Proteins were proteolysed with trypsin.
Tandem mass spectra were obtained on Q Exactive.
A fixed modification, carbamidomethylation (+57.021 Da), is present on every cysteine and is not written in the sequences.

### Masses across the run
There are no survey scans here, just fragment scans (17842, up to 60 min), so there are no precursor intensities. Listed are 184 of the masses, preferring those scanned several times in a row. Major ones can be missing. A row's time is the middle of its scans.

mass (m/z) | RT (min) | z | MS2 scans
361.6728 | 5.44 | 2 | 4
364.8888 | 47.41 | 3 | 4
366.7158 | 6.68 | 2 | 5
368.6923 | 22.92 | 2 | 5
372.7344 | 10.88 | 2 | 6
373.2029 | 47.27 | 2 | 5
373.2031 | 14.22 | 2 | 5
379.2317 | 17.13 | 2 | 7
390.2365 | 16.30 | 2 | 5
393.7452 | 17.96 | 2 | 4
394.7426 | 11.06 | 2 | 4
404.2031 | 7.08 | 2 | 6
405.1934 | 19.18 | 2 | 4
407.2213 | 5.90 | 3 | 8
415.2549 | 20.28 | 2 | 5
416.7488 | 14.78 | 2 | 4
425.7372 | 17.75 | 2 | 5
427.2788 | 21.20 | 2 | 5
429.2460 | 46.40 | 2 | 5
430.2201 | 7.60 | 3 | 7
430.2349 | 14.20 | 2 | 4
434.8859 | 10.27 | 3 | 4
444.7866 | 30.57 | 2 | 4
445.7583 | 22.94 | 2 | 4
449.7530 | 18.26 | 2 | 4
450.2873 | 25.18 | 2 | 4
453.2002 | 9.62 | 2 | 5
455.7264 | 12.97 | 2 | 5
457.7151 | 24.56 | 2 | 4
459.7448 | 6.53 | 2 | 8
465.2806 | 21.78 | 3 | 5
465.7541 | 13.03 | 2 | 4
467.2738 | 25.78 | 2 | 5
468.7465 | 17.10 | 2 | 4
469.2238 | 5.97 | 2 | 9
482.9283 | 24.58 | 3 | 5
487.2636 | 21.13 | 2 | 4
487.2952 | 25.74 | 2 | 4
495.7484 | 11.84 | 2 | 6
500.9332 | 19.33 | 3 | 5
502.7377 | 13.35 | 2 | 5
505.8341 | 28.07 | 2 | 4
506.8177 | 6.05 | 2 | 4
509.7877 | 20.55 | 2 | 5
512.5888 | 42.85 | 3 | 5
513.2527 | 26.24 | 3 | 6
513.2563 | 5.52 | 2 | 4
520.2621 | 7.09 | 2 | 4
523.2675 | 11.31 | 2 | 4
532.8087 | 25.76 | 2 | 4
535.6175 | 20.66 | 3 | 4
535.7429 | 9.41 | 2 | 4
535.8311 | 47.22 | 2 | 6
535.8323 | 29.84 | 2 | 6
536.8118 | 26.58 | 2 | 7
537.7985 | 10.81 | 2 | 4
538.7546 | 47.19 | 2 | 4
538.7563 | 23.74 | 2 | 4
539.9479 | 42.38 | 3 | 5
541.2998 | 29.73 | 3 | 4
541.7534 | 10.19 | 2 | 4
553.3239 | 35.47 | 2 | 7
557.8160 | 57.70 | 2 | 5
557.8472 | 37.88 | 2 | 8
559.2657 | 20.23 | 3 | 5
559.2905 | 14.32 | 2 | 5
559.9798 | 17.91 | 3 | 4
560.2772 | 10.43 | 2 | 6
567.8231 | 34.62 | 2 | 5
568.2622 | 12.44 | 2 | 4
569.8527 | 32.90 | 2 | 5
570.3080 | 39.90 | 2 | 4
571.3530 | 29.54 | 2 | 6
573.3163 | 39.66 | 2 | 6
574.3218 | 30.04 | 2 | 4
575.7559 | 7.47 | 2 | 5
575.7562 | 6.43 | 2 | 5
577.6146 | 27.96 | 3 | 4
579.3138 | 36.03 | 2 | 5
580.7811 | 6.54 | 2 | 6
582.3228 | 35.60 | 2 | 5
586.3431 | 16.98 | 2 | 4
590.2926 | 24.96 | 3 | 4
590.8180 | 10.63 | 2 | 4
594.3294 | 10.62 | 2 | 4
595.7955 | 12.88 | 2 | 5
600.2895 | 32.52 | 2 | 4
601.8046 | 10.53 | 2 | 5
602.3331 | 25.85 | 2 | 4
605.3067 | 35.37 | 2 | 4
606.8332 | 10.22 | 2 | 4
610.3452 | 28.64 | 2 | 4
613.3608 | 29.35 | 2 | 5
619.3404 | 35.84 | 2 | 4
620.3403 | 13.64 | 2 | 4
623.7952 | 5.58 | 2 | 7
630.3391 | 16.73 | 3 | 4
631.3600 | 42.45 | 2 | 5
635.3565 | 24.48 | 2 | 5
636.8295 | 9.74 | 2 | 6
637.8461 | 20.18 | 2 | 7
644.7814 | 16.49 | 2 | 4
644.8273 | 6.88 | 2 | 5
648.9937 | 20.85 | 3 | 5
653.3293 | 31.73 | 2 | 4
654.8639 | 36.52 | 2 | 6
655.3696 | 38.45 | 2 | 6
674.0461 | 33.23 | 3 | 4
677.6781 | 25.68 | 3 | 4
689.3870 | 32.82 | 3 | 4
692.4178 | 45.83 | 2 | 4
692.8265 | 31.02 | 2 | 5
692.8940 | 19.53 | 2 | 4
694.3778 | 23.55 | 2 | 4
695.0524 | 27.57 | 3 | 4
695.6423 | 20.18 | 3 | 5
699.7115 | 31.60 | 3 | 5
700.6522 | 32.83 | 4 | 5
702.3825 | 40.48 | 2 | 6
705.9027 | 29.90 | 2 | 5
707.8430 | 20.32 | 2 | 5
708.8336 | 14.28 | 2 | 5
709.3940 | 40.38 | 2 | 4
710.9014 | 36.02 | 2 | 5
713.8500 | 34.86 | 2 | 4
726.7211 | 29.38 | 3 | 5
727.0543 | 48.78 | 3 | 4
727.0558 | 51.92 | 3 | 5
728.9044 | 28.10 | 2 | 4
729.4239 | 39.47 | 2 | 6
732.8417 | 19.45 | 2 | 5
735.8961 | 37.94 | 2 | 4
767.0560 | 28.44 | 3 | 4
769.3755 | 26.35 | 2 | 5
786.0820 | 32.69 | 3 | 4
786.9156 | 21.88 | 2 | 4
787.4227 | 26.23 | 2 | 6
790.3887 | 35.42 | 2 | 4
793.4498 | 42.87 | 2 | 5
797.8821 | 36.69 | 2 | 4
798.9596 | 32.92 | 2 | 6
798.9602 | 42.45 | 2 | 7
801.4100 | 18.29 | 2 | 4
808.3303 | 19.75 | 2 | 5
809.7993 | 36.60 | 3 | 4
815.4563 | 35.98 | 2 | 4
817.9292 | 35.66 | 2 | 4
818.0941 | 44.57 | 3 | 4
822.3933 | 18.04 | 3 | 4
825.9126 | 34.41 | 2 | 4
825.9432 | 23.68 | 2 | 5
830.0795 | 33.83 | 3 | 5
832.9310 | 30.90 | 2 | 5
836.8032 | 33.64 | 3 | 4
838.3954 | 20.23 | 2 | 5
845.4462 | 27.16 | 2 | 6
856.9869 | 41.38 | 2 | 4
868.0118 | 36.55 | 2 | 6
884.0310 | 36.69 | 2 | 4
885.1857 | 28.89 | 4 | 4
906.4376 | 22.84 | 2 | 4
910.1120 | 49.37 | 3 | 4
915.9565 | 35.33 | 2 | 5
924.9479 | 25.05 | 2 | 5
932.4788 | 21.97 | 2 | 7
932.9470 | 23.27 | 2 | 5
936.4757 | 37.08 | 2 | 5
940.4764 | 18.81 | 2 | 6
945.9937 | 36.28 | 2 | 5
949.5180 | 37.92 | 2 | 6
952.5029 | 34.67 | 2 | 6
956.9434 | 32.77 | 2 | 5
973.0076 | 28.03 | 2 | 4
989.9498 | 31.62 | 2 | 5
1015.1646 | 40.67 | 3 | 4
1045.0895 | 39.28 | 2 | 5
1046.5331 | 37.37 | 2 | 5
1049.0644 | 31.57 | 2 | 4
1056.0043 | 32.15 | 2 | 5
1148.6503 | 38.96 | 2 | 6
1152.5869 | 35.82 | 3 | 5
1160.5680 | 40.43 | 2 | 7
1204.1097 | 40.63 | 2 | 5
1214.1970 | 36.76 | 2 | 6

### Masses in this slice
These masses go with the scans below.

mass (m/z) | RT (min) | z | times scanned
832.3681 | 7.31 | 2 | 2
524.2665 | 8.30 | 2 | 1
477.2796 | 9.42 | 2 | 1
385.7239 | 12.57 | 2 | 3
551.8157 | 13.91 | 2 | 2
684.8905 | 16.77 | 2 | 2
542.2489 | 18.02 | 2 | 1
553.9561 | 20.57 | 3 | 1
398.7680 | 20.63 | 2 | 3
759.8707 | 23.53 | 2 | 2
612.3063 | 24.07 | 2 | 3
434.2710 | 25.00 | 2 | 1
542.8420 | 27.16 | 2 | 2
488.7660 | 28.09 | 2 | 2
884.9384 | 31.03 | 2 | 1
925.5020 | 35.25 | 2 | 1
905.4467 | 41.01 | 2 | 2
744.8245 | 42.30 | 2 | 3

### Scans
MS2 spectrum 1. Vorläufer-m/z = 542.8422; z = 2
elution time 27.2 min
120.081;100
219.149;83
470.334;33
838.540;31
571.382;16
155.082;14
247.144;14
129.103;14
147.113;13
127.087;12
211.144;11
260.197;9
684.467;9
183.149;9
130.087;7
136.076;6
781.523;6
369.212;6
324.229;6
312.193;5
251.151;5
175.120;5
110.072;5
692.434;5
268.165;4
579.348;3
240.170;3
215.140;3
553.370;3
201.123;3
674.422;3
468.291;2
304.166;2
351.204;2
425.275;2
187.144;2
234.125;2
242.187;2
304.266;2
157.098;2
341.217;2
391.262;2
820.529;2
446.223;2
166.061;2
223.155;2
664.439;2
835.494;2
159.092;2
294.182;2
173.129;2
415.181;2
Best candidate: FVGPITPLIK
P(correct): 99%
Identified fragments: 120.081 (imm. F) | 127.087 (internal GP-CO) | 129.103 (y1-H2O) | 130.087 (y1-NH3) | 147.113 (y1) | 155.082 (internal GP) | 157.098 (internal VG) | 183.149 (internal PI-CO) | 187.144 (internal IT-CO) | 211.144 (internal PI) | 215.140 (internal IT) | 219.149 (a2) | 242.187 (y2-H2O) | 247.144 (b2) | 260.197 (y2) | 268.165 (internal GPI) | 294.182 (internal PIT-H2O) | 304.166 (b3) | 312.193 (internal PIT) | 324.229 (internal PLI) | 369.212 (internal GPIT) | 391.262 (y7²⁺) | 425.275 (internal ITPL) | 470.334 (y4) | 553.370 (y5-H2O) | 571.382 (y5) | 684.467 (y6) | 781.523 (y7) | 820.529 (y8-H2O) | 838.540 (y8)

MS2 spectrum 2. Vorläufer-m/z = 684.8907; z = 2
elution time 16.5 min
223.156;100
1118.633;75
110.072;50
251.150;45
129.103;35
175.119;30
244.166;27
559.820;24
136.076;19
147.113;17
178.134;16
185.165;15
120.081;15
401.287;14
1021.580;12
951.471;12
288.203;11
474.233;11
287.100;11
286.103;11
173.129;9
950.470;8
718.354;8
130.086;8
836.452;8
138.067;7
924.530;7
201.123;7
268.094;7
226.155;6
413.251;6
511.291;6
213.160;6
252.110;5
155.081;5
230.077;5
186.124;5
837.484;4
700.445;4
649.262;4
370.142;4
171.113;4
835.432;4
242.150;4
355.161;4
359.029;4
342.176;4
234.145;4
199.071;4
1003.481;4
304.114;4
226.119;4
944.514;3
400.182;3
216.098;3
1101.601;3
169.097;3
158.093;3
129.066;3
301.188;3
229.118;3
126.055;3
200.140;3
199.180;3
Best candidate: HIPPSHALDLIR
P(correct): 90%
Not ruled out: HIPPSHALDIIR 10%
Identified fragments under the best match: 110.072 (imm. H) | 158.093 (y1-NH3) | 175.119 (y1) | 201.123 (internal LD-CO) | 223.156 (a2) | 229.118 (internal LD) | 251.150 (b2) | 288.203 (y2) | 401.287 (y3) | 511.291 (y9²⁺) | 559.820 (y10²⁺) | 924.530 (y8) | 1021.580 (y9) | 1101.601 (y10-NH3) | 1118.633 (y10)

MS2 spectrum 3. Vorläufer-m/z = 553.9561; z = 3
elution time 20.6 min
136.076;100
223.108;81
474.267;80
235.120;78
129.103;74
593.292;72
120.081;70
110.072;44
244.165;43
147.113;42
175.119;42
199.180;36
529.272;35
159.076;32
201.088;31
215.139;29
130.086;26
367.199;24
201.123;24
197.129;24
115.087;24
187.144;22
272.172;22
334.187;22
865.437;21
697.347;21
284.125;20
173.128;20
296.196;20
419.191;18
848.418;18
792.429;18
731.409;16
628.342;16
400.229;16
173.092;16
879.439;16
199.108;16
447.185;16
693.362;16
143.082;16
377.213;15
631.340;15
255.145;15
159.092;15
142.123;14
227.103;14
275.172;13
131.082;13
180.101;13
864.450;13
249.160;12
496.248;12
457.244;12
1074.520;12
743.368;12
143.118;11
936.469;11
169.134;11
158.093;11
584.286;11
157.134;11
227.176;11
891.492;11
Best candidate: AANVHGFVSALPEGYK
P(correct): 90%
Identified fragments: 110.072 (imm. H) | 115.087 (a2) | 120.081 (imm. F) | 129.103 (y1-H2O) | 130.086 (y1-NH3) | 136.076 (imm. Y) | 143.082 (b2) | 147.113 (y1) | 284.125 (internal PEG) | 367.199 (y3) | 447.185 (internal PEGY) | 496.248 (y4) | 593.292 (y5) | 693.362 (y13-H2O²⁺) | 697.347 (b7) | 864.450 (y8) | 865.437 (b9-H2O) | 936.469 (b10-H2O)

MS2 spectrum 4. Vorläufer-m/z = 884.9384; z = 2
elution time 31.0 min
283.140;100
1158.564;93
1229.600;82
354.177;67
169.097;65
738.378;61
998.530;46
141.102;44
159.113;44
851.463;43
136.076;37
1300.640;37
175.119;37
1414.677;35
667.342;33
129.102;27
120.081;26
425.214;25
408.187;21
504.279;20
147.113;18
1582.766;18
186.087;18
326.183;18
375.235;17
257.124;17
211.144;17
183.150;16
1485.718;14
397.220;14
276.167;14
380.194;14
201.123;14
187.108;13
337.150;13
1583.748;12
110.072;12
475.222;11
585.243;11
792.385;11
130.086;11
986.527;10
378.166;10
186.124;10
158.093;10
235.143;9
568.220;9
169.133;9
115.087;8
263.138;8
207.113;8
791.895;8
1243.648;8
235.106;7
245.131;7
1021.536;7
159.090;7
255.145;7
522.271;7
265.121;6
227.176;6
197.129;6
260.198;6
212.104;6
Best candidate: SIPANGACFLAYEVTR
P(correct): 99%
Identified fragments: 120.081 (imm. F) | 136.076 (imm. Y) | 158.093 (y1-NH3) | 175.119 (y1) | 201.123 (b2) | 276.167 (y2) | 283.140 (internal PAN) | 375.235 (y3) | 504.279 (y4) | 522.271 (b6-H2O) | 667.342 (y5) | 738.378 (y6) | 851.463 (y7) | 998.530 (y8) | 1158.564 (y9) | 1229.600 (y10)

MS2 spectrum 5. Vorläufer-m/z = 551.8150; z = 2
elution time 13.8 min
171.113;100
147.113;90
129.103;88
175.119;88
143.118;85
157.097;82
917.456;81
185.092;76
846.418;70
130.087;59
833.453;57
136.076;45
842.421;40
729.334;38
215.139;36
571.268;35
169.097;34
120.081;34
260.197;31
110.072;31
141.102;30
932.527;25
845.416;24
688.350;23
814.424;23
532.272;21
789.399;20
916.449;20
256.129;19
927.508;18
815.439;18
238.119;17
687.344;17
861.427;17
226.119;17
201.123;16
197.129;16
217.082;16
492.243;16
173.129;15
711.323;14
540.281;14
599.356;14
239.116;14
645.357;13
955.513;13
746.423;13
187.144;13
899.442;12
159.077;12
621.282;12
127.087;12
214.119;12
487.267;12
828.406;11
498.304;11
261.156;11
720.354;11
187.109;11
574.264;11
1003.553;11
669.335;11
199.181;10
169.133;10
Best candidate: VAVSFTHTIK
P(correct): 99%
Identified fragments: 110.072 (imm. H) | 120.081 (imm. F) | 129.103 (y1-H2O) | 130.087 (y1-NH3) | 143.118 (a2) | 147.113 (y1) | 171.113 (b2) | 260.197 (y2) | 498.304 (y4) | 599.356 (y5) | 746.423 (y6) | 815.439 (y7-H2O) | 833.453 (y7) | 932.527 (y8) | 1003.553 (y9)

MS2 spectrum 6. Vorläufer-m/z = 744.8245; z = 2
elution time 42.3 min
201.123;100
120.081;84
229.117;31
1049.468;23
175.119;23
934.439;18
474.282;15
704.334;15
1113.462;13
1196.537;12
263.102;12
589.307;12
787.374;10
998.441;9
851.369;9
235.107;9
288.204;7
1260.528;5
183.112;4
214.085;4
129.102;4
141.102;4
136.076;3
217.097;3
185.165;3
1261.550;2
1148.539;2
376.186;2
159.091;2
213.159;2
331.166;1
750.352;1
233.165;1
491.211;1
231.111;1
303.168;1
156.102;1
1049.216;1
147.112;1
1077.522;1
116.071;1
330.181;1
Best candidate: DLFDFM(ox)DDWLR
P(correct): 99%
Identified fragments: 120.081 (imm. F) | 159.091 (imm. W) | 175.119 (y1) | 201.123 (a2) | 229.117 (b2) | 235.107 (internal FD-CO) | 263.102 (internal FD) | 288.204 (y2) | 376.186 (b3) | 474.282 (y3) | 491.211 (b4) | 589.307 (y4) | 704.334 (y5) | 787.374 (y6-CH4SO) | 851.369 (y6) | 934.439 (y7-CH4SO) | 998.441 (y7) | 1049.468 (y8-CH4SO) | 1113.462 (y8) | 1196.537 (y9-CH4SO) | 1260.528 (y9)

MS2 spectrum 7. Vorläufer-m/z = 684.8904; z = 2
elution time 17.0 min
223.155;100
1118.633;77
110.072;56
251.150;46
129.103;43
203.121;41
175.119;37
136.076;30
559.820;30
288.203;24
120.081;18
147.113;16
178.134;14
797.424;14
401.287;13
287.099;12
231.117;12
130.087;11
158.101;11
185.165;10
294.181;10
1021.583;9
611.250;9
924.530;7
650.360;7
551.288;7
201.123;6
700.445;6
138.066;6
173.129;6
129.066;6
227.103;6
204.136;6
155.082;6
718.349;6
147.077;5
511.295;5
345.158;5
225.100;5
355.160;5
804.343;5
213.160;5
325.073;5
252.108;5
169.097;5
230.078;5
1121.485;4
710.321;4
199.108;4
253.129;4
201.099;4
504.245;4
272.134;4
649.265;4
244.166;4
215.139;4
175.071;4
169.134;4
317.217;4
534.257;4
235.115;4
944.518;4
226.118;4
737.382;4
The same precursor as scan 2 and at about the same time. Shared peaks include that scan's y1, y2, y3, y8, y9, y9²⁺, y10 and y10²⁺.
Best candidate: HIPPSHALDLIR
P(correct): 90%
Not ruled out: HIPPSHALDIIR 10%
Identified fragments under the best match: 110.072 (imm. H) | 175.119 (y1) | 223.155 (a2) | 225.100 (internal SH) | 251.150 (b2) | 288.203 (y2) | 401.287 (y3) | 511.295 (y9²⁺) | 559.820 (y10²⁺) | 924.530 (y8) | 1021.583 (y9) | 1118.633 (y10)

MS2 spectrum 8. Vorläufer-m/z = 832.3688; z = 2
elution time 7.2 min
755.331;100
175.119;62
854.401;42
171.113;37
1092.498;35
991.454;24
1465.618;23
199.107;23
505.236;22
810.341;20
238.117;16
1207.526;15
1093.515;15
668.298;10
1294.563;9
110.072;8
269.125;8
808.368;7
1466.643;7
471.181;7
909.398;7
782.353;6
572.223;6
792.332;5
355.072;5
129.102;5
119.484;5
Best candidate: APGNN(deam)DTHVSYSQDR with an M+2 precursor
P(correct): 35%
Not ruled out: APGNNDTHVSYSQDR with an M+3 precursor 30%; APGN(deam)NDTHVSYSQDR with an M+2 precursor 25%
Identified fragments under the best match: 110.072 (imm. H) | 175.119 (y1) | 269.125 (internal PGN) | 505.236 (y4) | 668.298 (y5) | 755.331 (y6) | 854.401 (y7) | 991.454 (y8) | 1092.498 (y9) | 1207.526 (y10)

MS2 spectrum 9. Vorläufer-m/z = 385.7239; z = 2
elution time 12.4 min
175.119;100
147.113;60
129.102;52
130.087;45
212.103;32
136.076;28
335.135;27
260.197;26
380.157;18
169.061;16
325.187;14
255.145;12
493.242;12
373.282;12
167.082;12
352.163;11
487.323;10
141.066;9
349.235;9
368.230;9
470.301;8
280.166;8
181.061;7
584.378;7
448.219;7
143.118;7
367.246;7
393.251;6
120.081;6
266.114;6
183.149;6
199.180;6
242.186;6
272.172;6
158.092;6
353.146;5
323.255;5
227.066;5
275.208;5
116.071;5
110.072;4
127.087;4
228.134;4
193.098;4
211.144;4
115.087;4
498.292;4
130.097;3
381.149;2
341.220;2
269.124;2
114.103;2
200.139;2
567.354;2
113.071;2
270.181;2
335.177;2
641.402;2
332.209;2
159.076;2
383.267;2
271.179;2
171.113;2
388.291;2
Best candidate: EGPNLLK
P(correct): 98%
Identified fragments: 129.102 (y1-H2O) | 130.087 (y1-NH3) | 147.113 (y1) | 159.076 (a2) | 169.061 (b2-H2O) | 242.186 (y2-H2O) | 260.197 (y2) | 266.114 (b3-H2O) | 269.124 (internal GPN) | 325.187 (internal PNL) | 341.220 (internal NLL) | 373.282 (y3) | 380.157 (b4-H2O) | 470.301 (y4-NH3) | 487.323 (y4) | 493.242 (b5-H2O) | 567.354 (y5-NH3) | 584.378 (y5) | 641.402 (y6)

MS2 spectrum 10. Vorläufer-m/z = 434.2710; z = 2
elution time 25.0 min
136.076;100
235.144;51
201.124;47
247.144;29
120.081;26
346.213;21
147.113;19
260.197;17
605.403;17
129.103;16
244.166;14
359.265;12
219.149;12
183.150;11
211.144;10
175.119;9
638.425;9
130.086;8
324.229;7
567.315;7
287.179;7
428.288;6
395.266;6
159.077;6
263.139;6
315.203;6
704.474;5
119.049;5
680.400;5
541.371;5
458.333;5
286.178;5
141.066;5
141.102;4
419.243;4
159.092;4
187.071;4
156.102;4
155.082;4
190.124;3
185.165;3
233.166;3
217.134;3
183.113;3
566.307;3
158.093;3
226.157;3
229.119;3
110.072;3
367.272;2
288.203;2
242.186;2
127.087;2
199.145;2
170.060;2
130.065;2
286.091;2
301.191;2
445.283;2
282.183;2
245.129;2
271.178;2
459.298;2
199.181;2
Best candidate: YVFVVLK
P(correct): 99%
Identified fragments: 120.081 (imm. F) | 129.103 (y1-H2O) | 130.086 (y1-NH3) | 136.076 (imm. Y) | 147.113 (y1) | 199.145 (internal VV) | 219.149 (internal VF-CO) | 235.144 (a2) | 242.186 (y2-H2O) | 245.129 (b2-H2O) | 247.144 (internal VF) | 260.197 (y2) | 263.139 (b2) | 346.213 (internal VFV) | 359.265 (y3) | 445.283 (internal VFVV) | 458.333 (y4) | 459.298 (internal FVVL) | 605.403 (y5) | 704.474 (y6)

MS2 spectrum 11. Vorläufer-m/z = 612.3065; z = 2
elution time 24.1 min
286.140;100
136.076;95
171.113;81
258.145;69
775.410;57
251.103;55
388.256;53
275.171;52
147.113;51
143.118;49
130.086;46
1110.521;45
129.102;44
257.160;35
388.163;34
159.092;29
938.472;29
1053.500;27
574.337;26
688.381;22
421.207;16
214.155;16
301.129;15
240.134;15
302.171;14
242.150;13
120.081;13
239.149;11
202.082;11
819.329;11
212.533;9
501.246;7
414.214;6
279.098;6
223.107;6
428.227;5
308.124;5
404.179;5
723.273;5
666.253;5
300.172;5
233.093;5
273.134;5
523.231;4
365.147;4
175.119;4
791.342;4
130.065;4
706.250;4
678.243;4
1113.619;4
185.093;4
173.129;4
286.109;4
Best candidate: LGDYSNWLQK
P(correct): 99%
Identified fragments: 129.102 (y1-H2O) | 130.086 (y1-NH3) | 136.076 (imm. Y) | 143.118 (a2) | 147.113 (y1) | 159.092 (imm. W) | 171.113 (b2) | 202.082 (internal SN) | 214.155 (internal LQ-CO) | 223.107 (internal YS-CO) | 233.093 (internal YS-H2O) | 242.150 (internal LQ) | 251.103 (internal YS) | 257.160 (y2-H2O) | 258.145 (a3) | 273.134 (internal NW-CO) | 275.171 (y2) | 279.098 (internal DY) | 286.140 (b3) | 300.172 (internal WL) | 301.129 (internal NW) | 365.147 (internal YSN) | 388.163 (internal SNW) | 388.256 (y3) | 414.214 (internal NWL) | 428.227 (internal WLQ) | 501.246 (internal SNWL) | 574.337 (y4) | 688.381 (y5) | 775.410 (y6) | 819.329 (b7-NH3) | 938.472 (y7) | 1053.500 (y8) | 1110.521 (y9)

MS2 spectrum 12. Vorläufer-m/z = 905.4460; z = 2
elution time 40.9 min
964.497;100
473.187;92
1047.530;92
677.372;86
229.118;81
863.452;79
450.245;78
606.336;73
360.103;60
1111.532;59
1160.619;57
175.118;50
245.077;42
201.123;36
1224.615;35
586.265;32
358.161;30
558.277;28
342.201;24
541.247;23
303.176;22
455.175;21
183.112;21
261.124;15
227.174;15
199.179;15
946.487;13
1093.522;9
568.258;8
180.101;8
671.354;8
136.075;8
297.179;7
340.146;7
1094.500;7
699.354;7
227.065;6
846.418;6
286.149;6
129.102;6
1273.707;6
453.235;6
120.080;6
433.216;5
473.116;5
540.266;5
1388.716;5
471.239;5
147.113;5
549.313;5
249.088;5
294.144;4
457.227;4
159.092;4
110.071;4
Best candidate: LDEDLLM(ox)TWAGVFQR
P(correct): 99%
Identified fragments: 120.080 (imm. F) | 159.092 (imm. W) | 175.118 (y1) | 199.179 (internal LL-CO) | 201.123 (a2) | 227.065 (internal DE-H2O) | 227.174 (internal LL) | 229.118 (b2) | 245.077 (internal DE) | 249.088 (internal M(ox)T) | 261.124 (internal LM(ox)) | 286.149 (y2-NH3) | 303.176 (y2) | 340.146 (b3-H2O) | 342.201 (internal DLL) | 358.161 (b3) | 360.103 (internal DED) | 433.216 (y3-NH3) | 450.245 (y3) | 455.175 (b4-H2O) | 473.187 (b4) | 549.313 (y4) | 558.277 (a5) | 568.258 (b5-H2O) | 586.265 (b5) | 606.336 (y5) | 677.372 (y6) | 699.354 (b6) | 846.418 (y7-NH3) | 863.452 (y7) | 946.487 (y8-H2O) | 964.497 (y8) | 1047.530 (y9-CH4SO) | 1093.522 (y9-H2O) | 1094.500 (y9-NH3) | 1111.532 (y9) | 1160.619 (y10-CH4SO) | 1224.615 (y10) | 1273.707 (y11-CH4SO)

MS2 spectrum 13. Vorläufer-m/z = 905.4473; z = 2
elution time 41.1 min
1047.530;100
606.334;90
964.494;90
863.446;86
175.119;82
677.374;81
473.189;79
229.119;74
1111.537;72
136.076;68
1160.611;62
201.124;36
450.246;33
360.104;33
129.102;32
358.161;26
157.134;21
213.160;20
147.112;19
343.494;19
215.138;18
The same precursor as scan 12 and at about the same time. The peaks in common include scan 12's b4, y1, y3, y5, y6, y7, y8 and y9.
Best candidate: LDEDLLM(ox)TWAGVFQR
P(correct): 99%
Identified fragments: 175.119 (y1) | 201.124 (a2) | 229.119 (b2) | 358.161 (b3) | 360.104 (internal DED) | 450.246 (y3) | 473.189 (b4) | 606.334 (y5) | 677.374 (y6) | 863.446 (y7) | 964.494 (y8) | 1047.530 (y9-CH4SO) | 1111.537 (y9)

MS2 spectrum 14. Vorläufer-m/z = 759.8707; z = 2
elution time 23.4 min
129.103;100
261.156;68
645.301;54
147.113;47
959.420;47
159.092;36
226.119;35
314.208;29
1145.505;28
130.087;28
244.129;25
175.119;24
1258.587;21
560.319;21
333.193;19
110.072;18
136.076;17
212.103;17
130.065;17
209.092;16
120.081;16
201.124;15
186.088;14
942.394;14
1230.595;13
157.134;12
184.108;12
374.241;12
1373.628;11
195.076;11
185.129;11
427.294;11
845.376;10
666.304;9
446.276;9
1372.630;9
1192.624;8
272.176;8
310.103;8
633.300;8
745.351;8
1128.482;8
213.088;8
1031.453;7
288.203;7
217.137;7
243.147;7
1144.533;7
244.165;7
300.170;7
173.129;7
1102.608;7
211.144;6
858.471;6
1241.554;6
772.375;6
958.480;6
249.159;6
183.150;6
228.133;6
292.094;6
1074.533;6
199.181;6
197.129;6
Best candidate: NPDFDRVDWLNK
P(correct): 99%
Identified fragments: 120.081 (imm. F) | 129.103 (y1-H2O) | 130.087 (y1-NH3) | 147.113 (y1) | 159.092 (imm. W) | 184.108 (a2) | 195.076 (b2-NH3) | 212.103 (b2) | 213.088 (internal PD) | 228.133 (internal LN) | 243.147 (y2-H2O) | 244.129 (y2-NH3) | 261.156 (y2) | 272.176 (internal WL-CO) | 300.170 (internal WL) | 310.103 (b3-NH3) | 374.241 (y3) | 560.319 (y4) | 942.394 (b8-NH3) | 959.420 (b8) | 1128.482 (b9-NH3) | 1145.505 (b9) | 1192.624 (y9) | 1230.595 (a10) | 1241.554 (b10-NH3) | 1258.587 (b10) | 1372.630 (b11) | 1373.628 (b11 M+1)

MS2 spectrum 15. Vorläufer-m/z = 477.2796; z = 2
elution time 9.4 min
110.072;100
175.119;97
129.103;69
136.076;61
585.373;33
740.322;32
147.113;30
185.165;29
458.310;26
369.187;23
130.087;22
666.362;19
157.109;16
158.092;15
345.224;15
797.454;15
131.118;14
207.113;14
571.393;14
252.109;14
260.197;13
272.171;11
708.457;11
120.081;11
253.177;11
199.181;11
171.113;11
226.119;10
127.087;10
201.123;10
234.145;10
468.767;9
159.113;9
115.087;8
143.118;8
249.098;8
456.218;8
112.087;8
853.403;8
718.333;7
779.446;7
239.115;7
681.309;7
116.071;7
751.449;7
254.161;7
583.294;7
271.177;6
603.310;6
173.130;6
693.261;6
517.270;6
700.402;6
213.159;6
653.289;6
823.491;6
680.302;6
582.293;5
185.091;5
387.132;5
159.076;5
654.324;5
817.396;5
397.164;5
Best candidate: RPDSPLLR
P(correct): 99%
Identified fragments: 112.087 (imm. R-NH3) | 157.109 (y1-H2O) | 158.092 (y1-NH3) | 175.119 (y1) | 254.161 (b2) | 271.177 (y2-NH3) | 369.187 (b3) | 456.218 (b4) | 468.767 (precursor-NH3²⁺) | 585.373 (y5) | 666.362 (b6) | 700.402 (y6) | 751.449 (a7) | 779.446 (b7) | 797.454 (y7)

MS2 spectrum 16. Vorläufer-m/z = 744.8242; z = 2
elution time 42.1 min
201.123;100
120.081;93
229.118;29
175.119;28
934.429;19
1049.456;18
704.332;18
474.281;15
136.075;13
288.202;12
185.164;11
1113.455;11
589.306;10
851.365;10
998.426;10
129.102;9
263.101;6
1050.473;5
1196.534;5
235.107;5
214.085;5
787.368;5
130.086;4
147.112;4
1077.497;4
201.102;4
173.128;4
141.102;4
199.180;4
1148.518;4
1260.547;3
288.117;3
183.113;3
Same precursor as scan 6 and at about the same time. The peaks in common include scan 6's y2, y3, y4, y5, y6, y7, y8 and y9.
Best candidate: DLFDFM(ox)DDWLR
P(correct): 99%
Identified fragments: 120.081 (imm. F) | 175.119 (y1) | 201.123 (a2) | 229.118 (b2) | 235.107 (internal FD-CO) | 263.101 (internal FD) | 288.202 (y2) | 474.281 (y3) | 589.306 (y4) | 704.332 (y5) | 787.368 (y6-CH4SO) | 851.365 (y6) | 998.426 (y7) | 1113.455 (y8) | 1196.534 (y9-CH4SO) | 1260.547 (y9)

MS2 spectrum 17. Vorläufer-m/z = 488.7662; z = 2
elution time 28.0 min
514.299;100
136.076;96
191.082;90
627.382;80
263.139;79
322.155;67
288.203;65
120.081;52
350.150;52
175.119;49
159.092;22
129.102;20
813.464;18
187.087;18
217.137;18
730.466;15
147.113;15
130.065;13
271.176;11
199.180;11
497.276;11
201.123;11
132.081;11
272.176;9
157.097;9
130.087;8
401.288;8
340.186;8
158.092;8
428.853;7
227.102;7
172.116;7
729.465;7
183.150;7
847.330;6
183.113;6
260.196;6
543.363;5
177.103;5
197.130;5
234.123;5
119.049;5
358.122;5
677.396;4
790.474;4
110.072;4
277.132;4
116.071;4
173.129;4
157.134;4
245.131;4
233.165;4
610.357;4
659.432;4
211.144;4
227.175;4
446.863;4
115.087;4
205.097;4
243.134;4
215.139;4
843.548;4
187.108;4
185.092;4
Best candidate: WYPIELR
P(correct): 30%
Not ruled out: WYPLEIR 30%; WYIPELR 10%
Identified fragments under the best match: 136.076 (imm. Y) | 158.092 (y1-NH3) | 159.092 (imm. W) | 175.119 (y1) | 271.176 (y2-NH3) | 288.203 (y2) | 322.155 (a2) | 340.186 (internal PIE) | 350.150 (b2) | 610.357 (y5-NH3) | 627.382 (y5)

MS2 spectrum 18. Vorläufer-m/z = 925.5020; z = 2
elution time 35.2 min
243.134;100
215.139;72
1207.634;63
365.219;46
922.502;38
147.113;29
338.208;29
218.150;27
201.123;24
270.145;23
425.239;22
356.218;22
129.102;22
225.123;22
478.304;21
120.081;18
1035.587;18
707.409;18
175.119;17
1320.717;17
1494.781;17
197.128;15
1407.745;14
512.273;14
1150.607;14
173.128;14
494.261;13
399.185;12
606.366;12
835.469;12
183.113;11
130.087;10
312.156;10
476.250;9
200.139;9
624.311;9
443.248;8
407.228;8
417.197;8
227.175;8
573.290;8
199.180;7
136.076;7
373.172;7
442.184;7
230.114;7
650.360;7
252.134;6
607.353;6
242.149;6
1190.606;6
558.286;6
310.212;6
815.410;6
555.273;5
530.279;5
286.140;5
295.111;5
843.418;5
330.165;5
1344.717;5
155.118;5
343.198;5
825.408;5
Best candidate: ELLSSLGDLSQTQIFAK
P(correct): 99%
Identified fragments: 120.081 (imm. F) | 129.102 (y1-H2O) | 130.087 (y1-NH3) | 147.113 (y1) | 199.180 (internal LL-CO) | 200.139 (y2-H2O) | 201.123 (y2-NH3) | 215.139 (a2) | 218.150 (y2) | 225.123 (b2-H2O) | 227.175 (internal LL) | 230.114 (internal QT) | 242.149 (internal QI) | 243.134 (b2) | 286.140 (internal LGD) | 338.208 (b3-H2O) | 343.198 (internal TQI) | 356.218 (b3) | 365.219 (y3) | 373.172 (internal SLGD) | 425.239 (b4-H2O) | 443.248 (b4) | 478.304 (y4) | 512.273 (b5-H2O) | 530.279 (b5) | 606.366 (y5) | 707.409 (y6) | 815.410 (b8) | 835.469 (y7) | 922.502 (y8) | 1035.587 (y9) | 1150.607 (y10) | 1190.606 (y11-NH3) | 1207.634 (y11) | 1320.717 (y12) | 1407.745 (y13) | 1494.781 (y14)

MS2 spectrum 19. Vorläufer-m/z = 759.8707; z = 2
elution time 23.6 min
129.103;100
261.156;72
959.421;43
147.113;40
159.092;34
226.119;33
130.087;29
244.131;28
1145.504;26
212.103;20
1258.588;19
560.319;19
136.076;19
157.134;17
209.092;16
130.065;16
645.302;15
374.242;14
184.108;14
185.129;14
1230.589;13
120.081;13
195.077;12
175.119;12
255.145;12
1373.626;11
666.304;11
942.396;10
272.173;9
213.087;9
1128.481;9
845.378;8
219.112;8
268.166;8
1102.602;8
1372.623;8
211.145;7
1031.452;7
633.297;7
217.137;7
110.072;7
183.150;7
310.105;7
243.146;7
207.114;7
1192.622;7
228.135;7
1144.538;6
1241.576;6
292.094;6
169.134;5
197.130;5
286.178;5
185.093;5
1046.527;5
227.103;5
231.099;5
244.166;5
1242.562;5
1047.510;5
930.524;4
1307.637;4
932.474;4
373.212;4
Same precursor as scan 14 and at about the same time. Shared peaks include that scan's b9, b10, b11, y1, y2, y3, y4 and y9.
Best candidate: NPDFDRVDWLNK
P(correct): 99%
Identified fragments: 120.081 (imm. F) | 129.103 (y1-H2O) | 130.087 (y1-NH3) | 147.113 (y1) | 159.092 (imm. W) | 184.108 (a2) | 185.093 (internal PD-CO) | 195.077 (b2-NH3) | 212.103 (b2) | 213.087 (internal PD) | 228.135 (internal LN) | 243.146 (y2-H2O) | 244.131 (y2-NH3) | 261.156 (y2) | 310.105 (b3-NH3) | 374.242 (y3) | 560.319 (y4) | 930.524 (y7) | 942.396 (b8-NH3) | 959.421 (b8) | 1128.481 (b9-NH3) | 1145.504 (b9) | 1192.622 (y9) | 1230.589 (a10) | 1241.576 (b10-NH3) | 1258.588 (b10) | 1307.637 (y10) | 1372.623 (b11) | 1373.626 (b11 M+1)

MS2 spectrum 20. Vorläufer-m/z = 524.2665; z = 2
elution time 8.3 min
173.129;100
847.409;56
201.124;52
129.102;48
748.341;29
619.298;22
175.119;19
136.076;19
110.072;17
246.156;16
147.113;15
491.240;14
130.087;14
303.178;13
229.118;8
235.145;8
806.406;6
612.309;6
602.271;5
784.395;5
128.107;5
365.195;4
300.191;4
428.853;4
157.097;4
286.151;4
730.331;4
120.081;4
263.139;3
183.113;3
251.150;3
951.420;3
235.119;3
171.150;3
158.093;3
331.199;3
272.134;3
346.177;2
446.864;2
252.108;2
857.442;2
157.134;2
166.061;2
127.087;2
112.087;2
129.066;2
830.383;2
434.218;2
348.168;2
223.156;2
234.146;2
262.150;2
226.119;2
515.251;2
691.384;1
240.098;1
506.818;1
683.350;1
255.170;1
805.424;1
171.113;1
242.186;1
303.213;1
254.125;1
Best candidate: TVVEQGMQR
P(correct): 99%
Identified fragments: 112.087 (imm. R-NH3) | 158.093 (y1-NH3) | 173.129 (a2) | 175.119 (y1) | 183.113 (b2-H2O) | 201.124 (b2) | 229.118 (internal VE) | 286.151 (y2-NH3) | 300.191 (b3) | 303.178 (y2) | 434.218 (y3) | 491.240 (y4) | 602.271 (y5-NH3) | 619.298 (y5) | 730.331 (y6-H2O) | 748.341 (y6) | 830.383 (y7-NH3) | 847.409 (y7)

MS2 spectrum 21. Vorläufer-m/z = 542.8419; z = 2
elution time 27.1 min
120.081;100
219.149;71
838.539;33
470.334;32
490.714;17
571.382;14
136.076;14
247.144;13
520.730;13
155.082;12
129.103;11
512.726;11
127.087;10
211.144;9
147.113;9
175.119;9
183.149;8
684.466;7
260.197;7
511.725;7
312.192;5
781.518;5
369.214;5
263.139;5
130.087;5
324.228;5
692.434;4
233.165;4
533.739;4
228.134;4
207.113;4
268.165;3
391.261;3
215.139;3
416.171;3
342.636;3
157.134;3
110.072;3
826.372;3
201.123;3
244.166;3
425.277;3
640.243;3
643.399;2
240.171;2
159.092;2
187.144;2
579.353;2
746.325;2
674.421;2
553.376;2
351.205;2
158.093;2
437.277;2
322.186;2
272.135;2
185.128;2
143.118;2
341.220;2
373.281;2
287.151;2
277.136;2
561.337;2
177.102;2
Same precursor as scan 1 and at about the same time. Recurring here: scan 1's y1, y2, y4, y5, y6, y7, y7²⁺ and y8.
Best candidate: FVGPITPLIK
P(correct): 99%
Identified fragments: 120.081 (imm. F) | 127.087 (internal GP-CO) | 129.103 (y1-H2O) | 130.087 (y1-NH3) | 147.113 (y1) | 155.082 (internal GP) | 183.149 (internal PI-CO) | 187.144 (internal IT-CO) | 211.144 (internal PI) | 215.139 (internal IT) | 219.149 (a2) | 247.144 (b2) | 260.197 (y2) | 268.165 (internal GPI) | 312.192 (internal PIT) | 324.228 (internal PLI) | 369.214 (internal GPIT) | 373.281 (y3) | 391.261 (y7²⁺) | 425.277 (internal ITPL) | 470.334 (y4) | 553.376 (y5-H2O) | 571.382 (y5) | 684.466 (y6) | 781.518 (y7) | 838.539 (y8)

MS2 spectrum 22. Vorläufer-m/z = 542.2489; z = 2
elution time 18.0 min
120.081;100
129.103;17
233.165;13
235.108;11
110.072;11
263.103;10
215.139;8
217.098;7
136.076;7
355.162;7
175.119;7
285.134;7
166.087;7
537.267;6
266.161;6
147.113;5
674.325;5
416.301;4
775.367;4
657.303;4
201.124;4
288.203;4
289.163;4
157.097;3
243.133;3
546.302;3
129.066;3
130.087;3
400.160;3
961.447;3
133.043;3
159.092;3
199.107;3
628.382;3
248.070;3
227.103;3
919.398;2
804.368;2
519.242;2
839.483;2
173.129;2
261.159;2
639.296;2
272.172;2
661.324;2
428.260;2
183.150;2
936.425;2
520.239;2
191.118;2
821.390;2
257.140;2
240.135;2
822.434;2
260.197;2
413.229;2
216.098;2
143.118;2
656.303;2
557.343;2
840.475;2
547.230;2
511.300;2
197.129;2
Best candidate: FDFHKENF
P(correct): 99%
Identified fragments: 110.072 (imm. H) | 120.081 (imm. F) | 166.087 (y1) | 235.108 (a2) | 257.140 (internal FH-CO) | 263.103 (b2) | 266.161 (internal HK) | 285.134 (internal FH) | 400.160 (internal DFH) | 413.229 (internal FHK) | 520.239 (y4-NH3) | 537.267 (y4) | 547.230 (b4) | 674.325 (y5) | 804.368 (b6) | 821.390 (y6) | 919.398 (y7-NH3) | 936.425 (y7)

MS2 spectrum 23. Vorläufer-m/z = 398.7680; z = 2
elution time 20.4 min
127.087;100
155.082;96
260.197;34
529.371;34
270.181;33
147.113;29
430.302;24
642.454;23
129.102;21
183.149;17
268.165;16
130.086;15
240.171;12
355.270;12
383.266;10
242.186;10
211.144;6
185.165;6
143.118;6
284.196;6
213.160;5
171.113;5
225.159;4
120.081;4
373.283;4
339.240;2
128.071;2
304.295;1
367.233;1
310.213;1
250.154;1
Best candidate: GPIVGILK
P(correct): 99%
Identified fragments: 127.087 (a2) | 129.102 (y1-H2O) | 130.086 (y1-NH3) | 143.118 (internal GI-CO) | 147.113 (y1) | 155.082 (b2) | 171.113 (internal GI) | 183.149 (internal PI-CO) | 185.165 (internal IV-CO) | 211.144 (internal PI) | 213.160 (internal IV) | 240.171 (a3) | 242.186 (y2-H2O) | 250.154 (b3-H2O) | 260.197 (y2) | 268.165 (b3) | 270.181 (internal IVG) | 284.196 (internal GIL) | 310.213 (internal PIV) | 339.240 (a4) | 355.270 (y3-H2O) | 367.233 (b4) | 373.283 (y3) | 383.266 (internal IVGI) | 430.302 (y4) | 529.371 (y5) | 642.454 (y6)

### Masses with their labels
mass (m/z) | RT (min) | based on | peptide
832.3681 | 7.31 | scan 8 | APGNN(deam)DTHVSYSQDR with an M+2 precursor (uncertain)
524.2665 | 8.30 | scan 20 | TVVEQGMQR
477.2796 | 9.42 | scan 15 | RPDSPLLR
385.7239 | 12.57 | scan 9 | EGPNLLK
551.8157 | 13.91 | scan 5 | VAVSFTHTIK
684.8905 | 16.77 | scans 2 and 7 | HIPPSHALDLIR
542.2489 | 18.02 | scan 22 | FDFHKENF
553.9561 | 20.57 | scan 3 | AANVHGFVSALPEGYK
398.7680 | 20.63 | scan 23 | GPIVGILK
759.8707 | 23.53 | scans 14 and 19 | NPDFDRVDWLNK
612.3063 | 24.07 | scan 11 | LGDYSNWLQK
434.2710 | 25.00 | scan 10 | YVFVVLK
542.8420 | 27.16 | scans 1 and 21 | FVGPITPLIK
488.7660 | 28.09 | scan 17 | WYPIELR (only a guess)
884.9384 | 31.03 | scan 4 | SIPANGACFLAYEVTR
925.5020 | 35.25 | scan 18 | ELLSSLGDLSQTQIFAK
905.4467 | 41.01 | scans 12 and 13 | LDEDLLM(ox)TWAGVFQR
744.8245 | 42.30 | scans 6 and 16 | DLFDFM(ox)DDWLR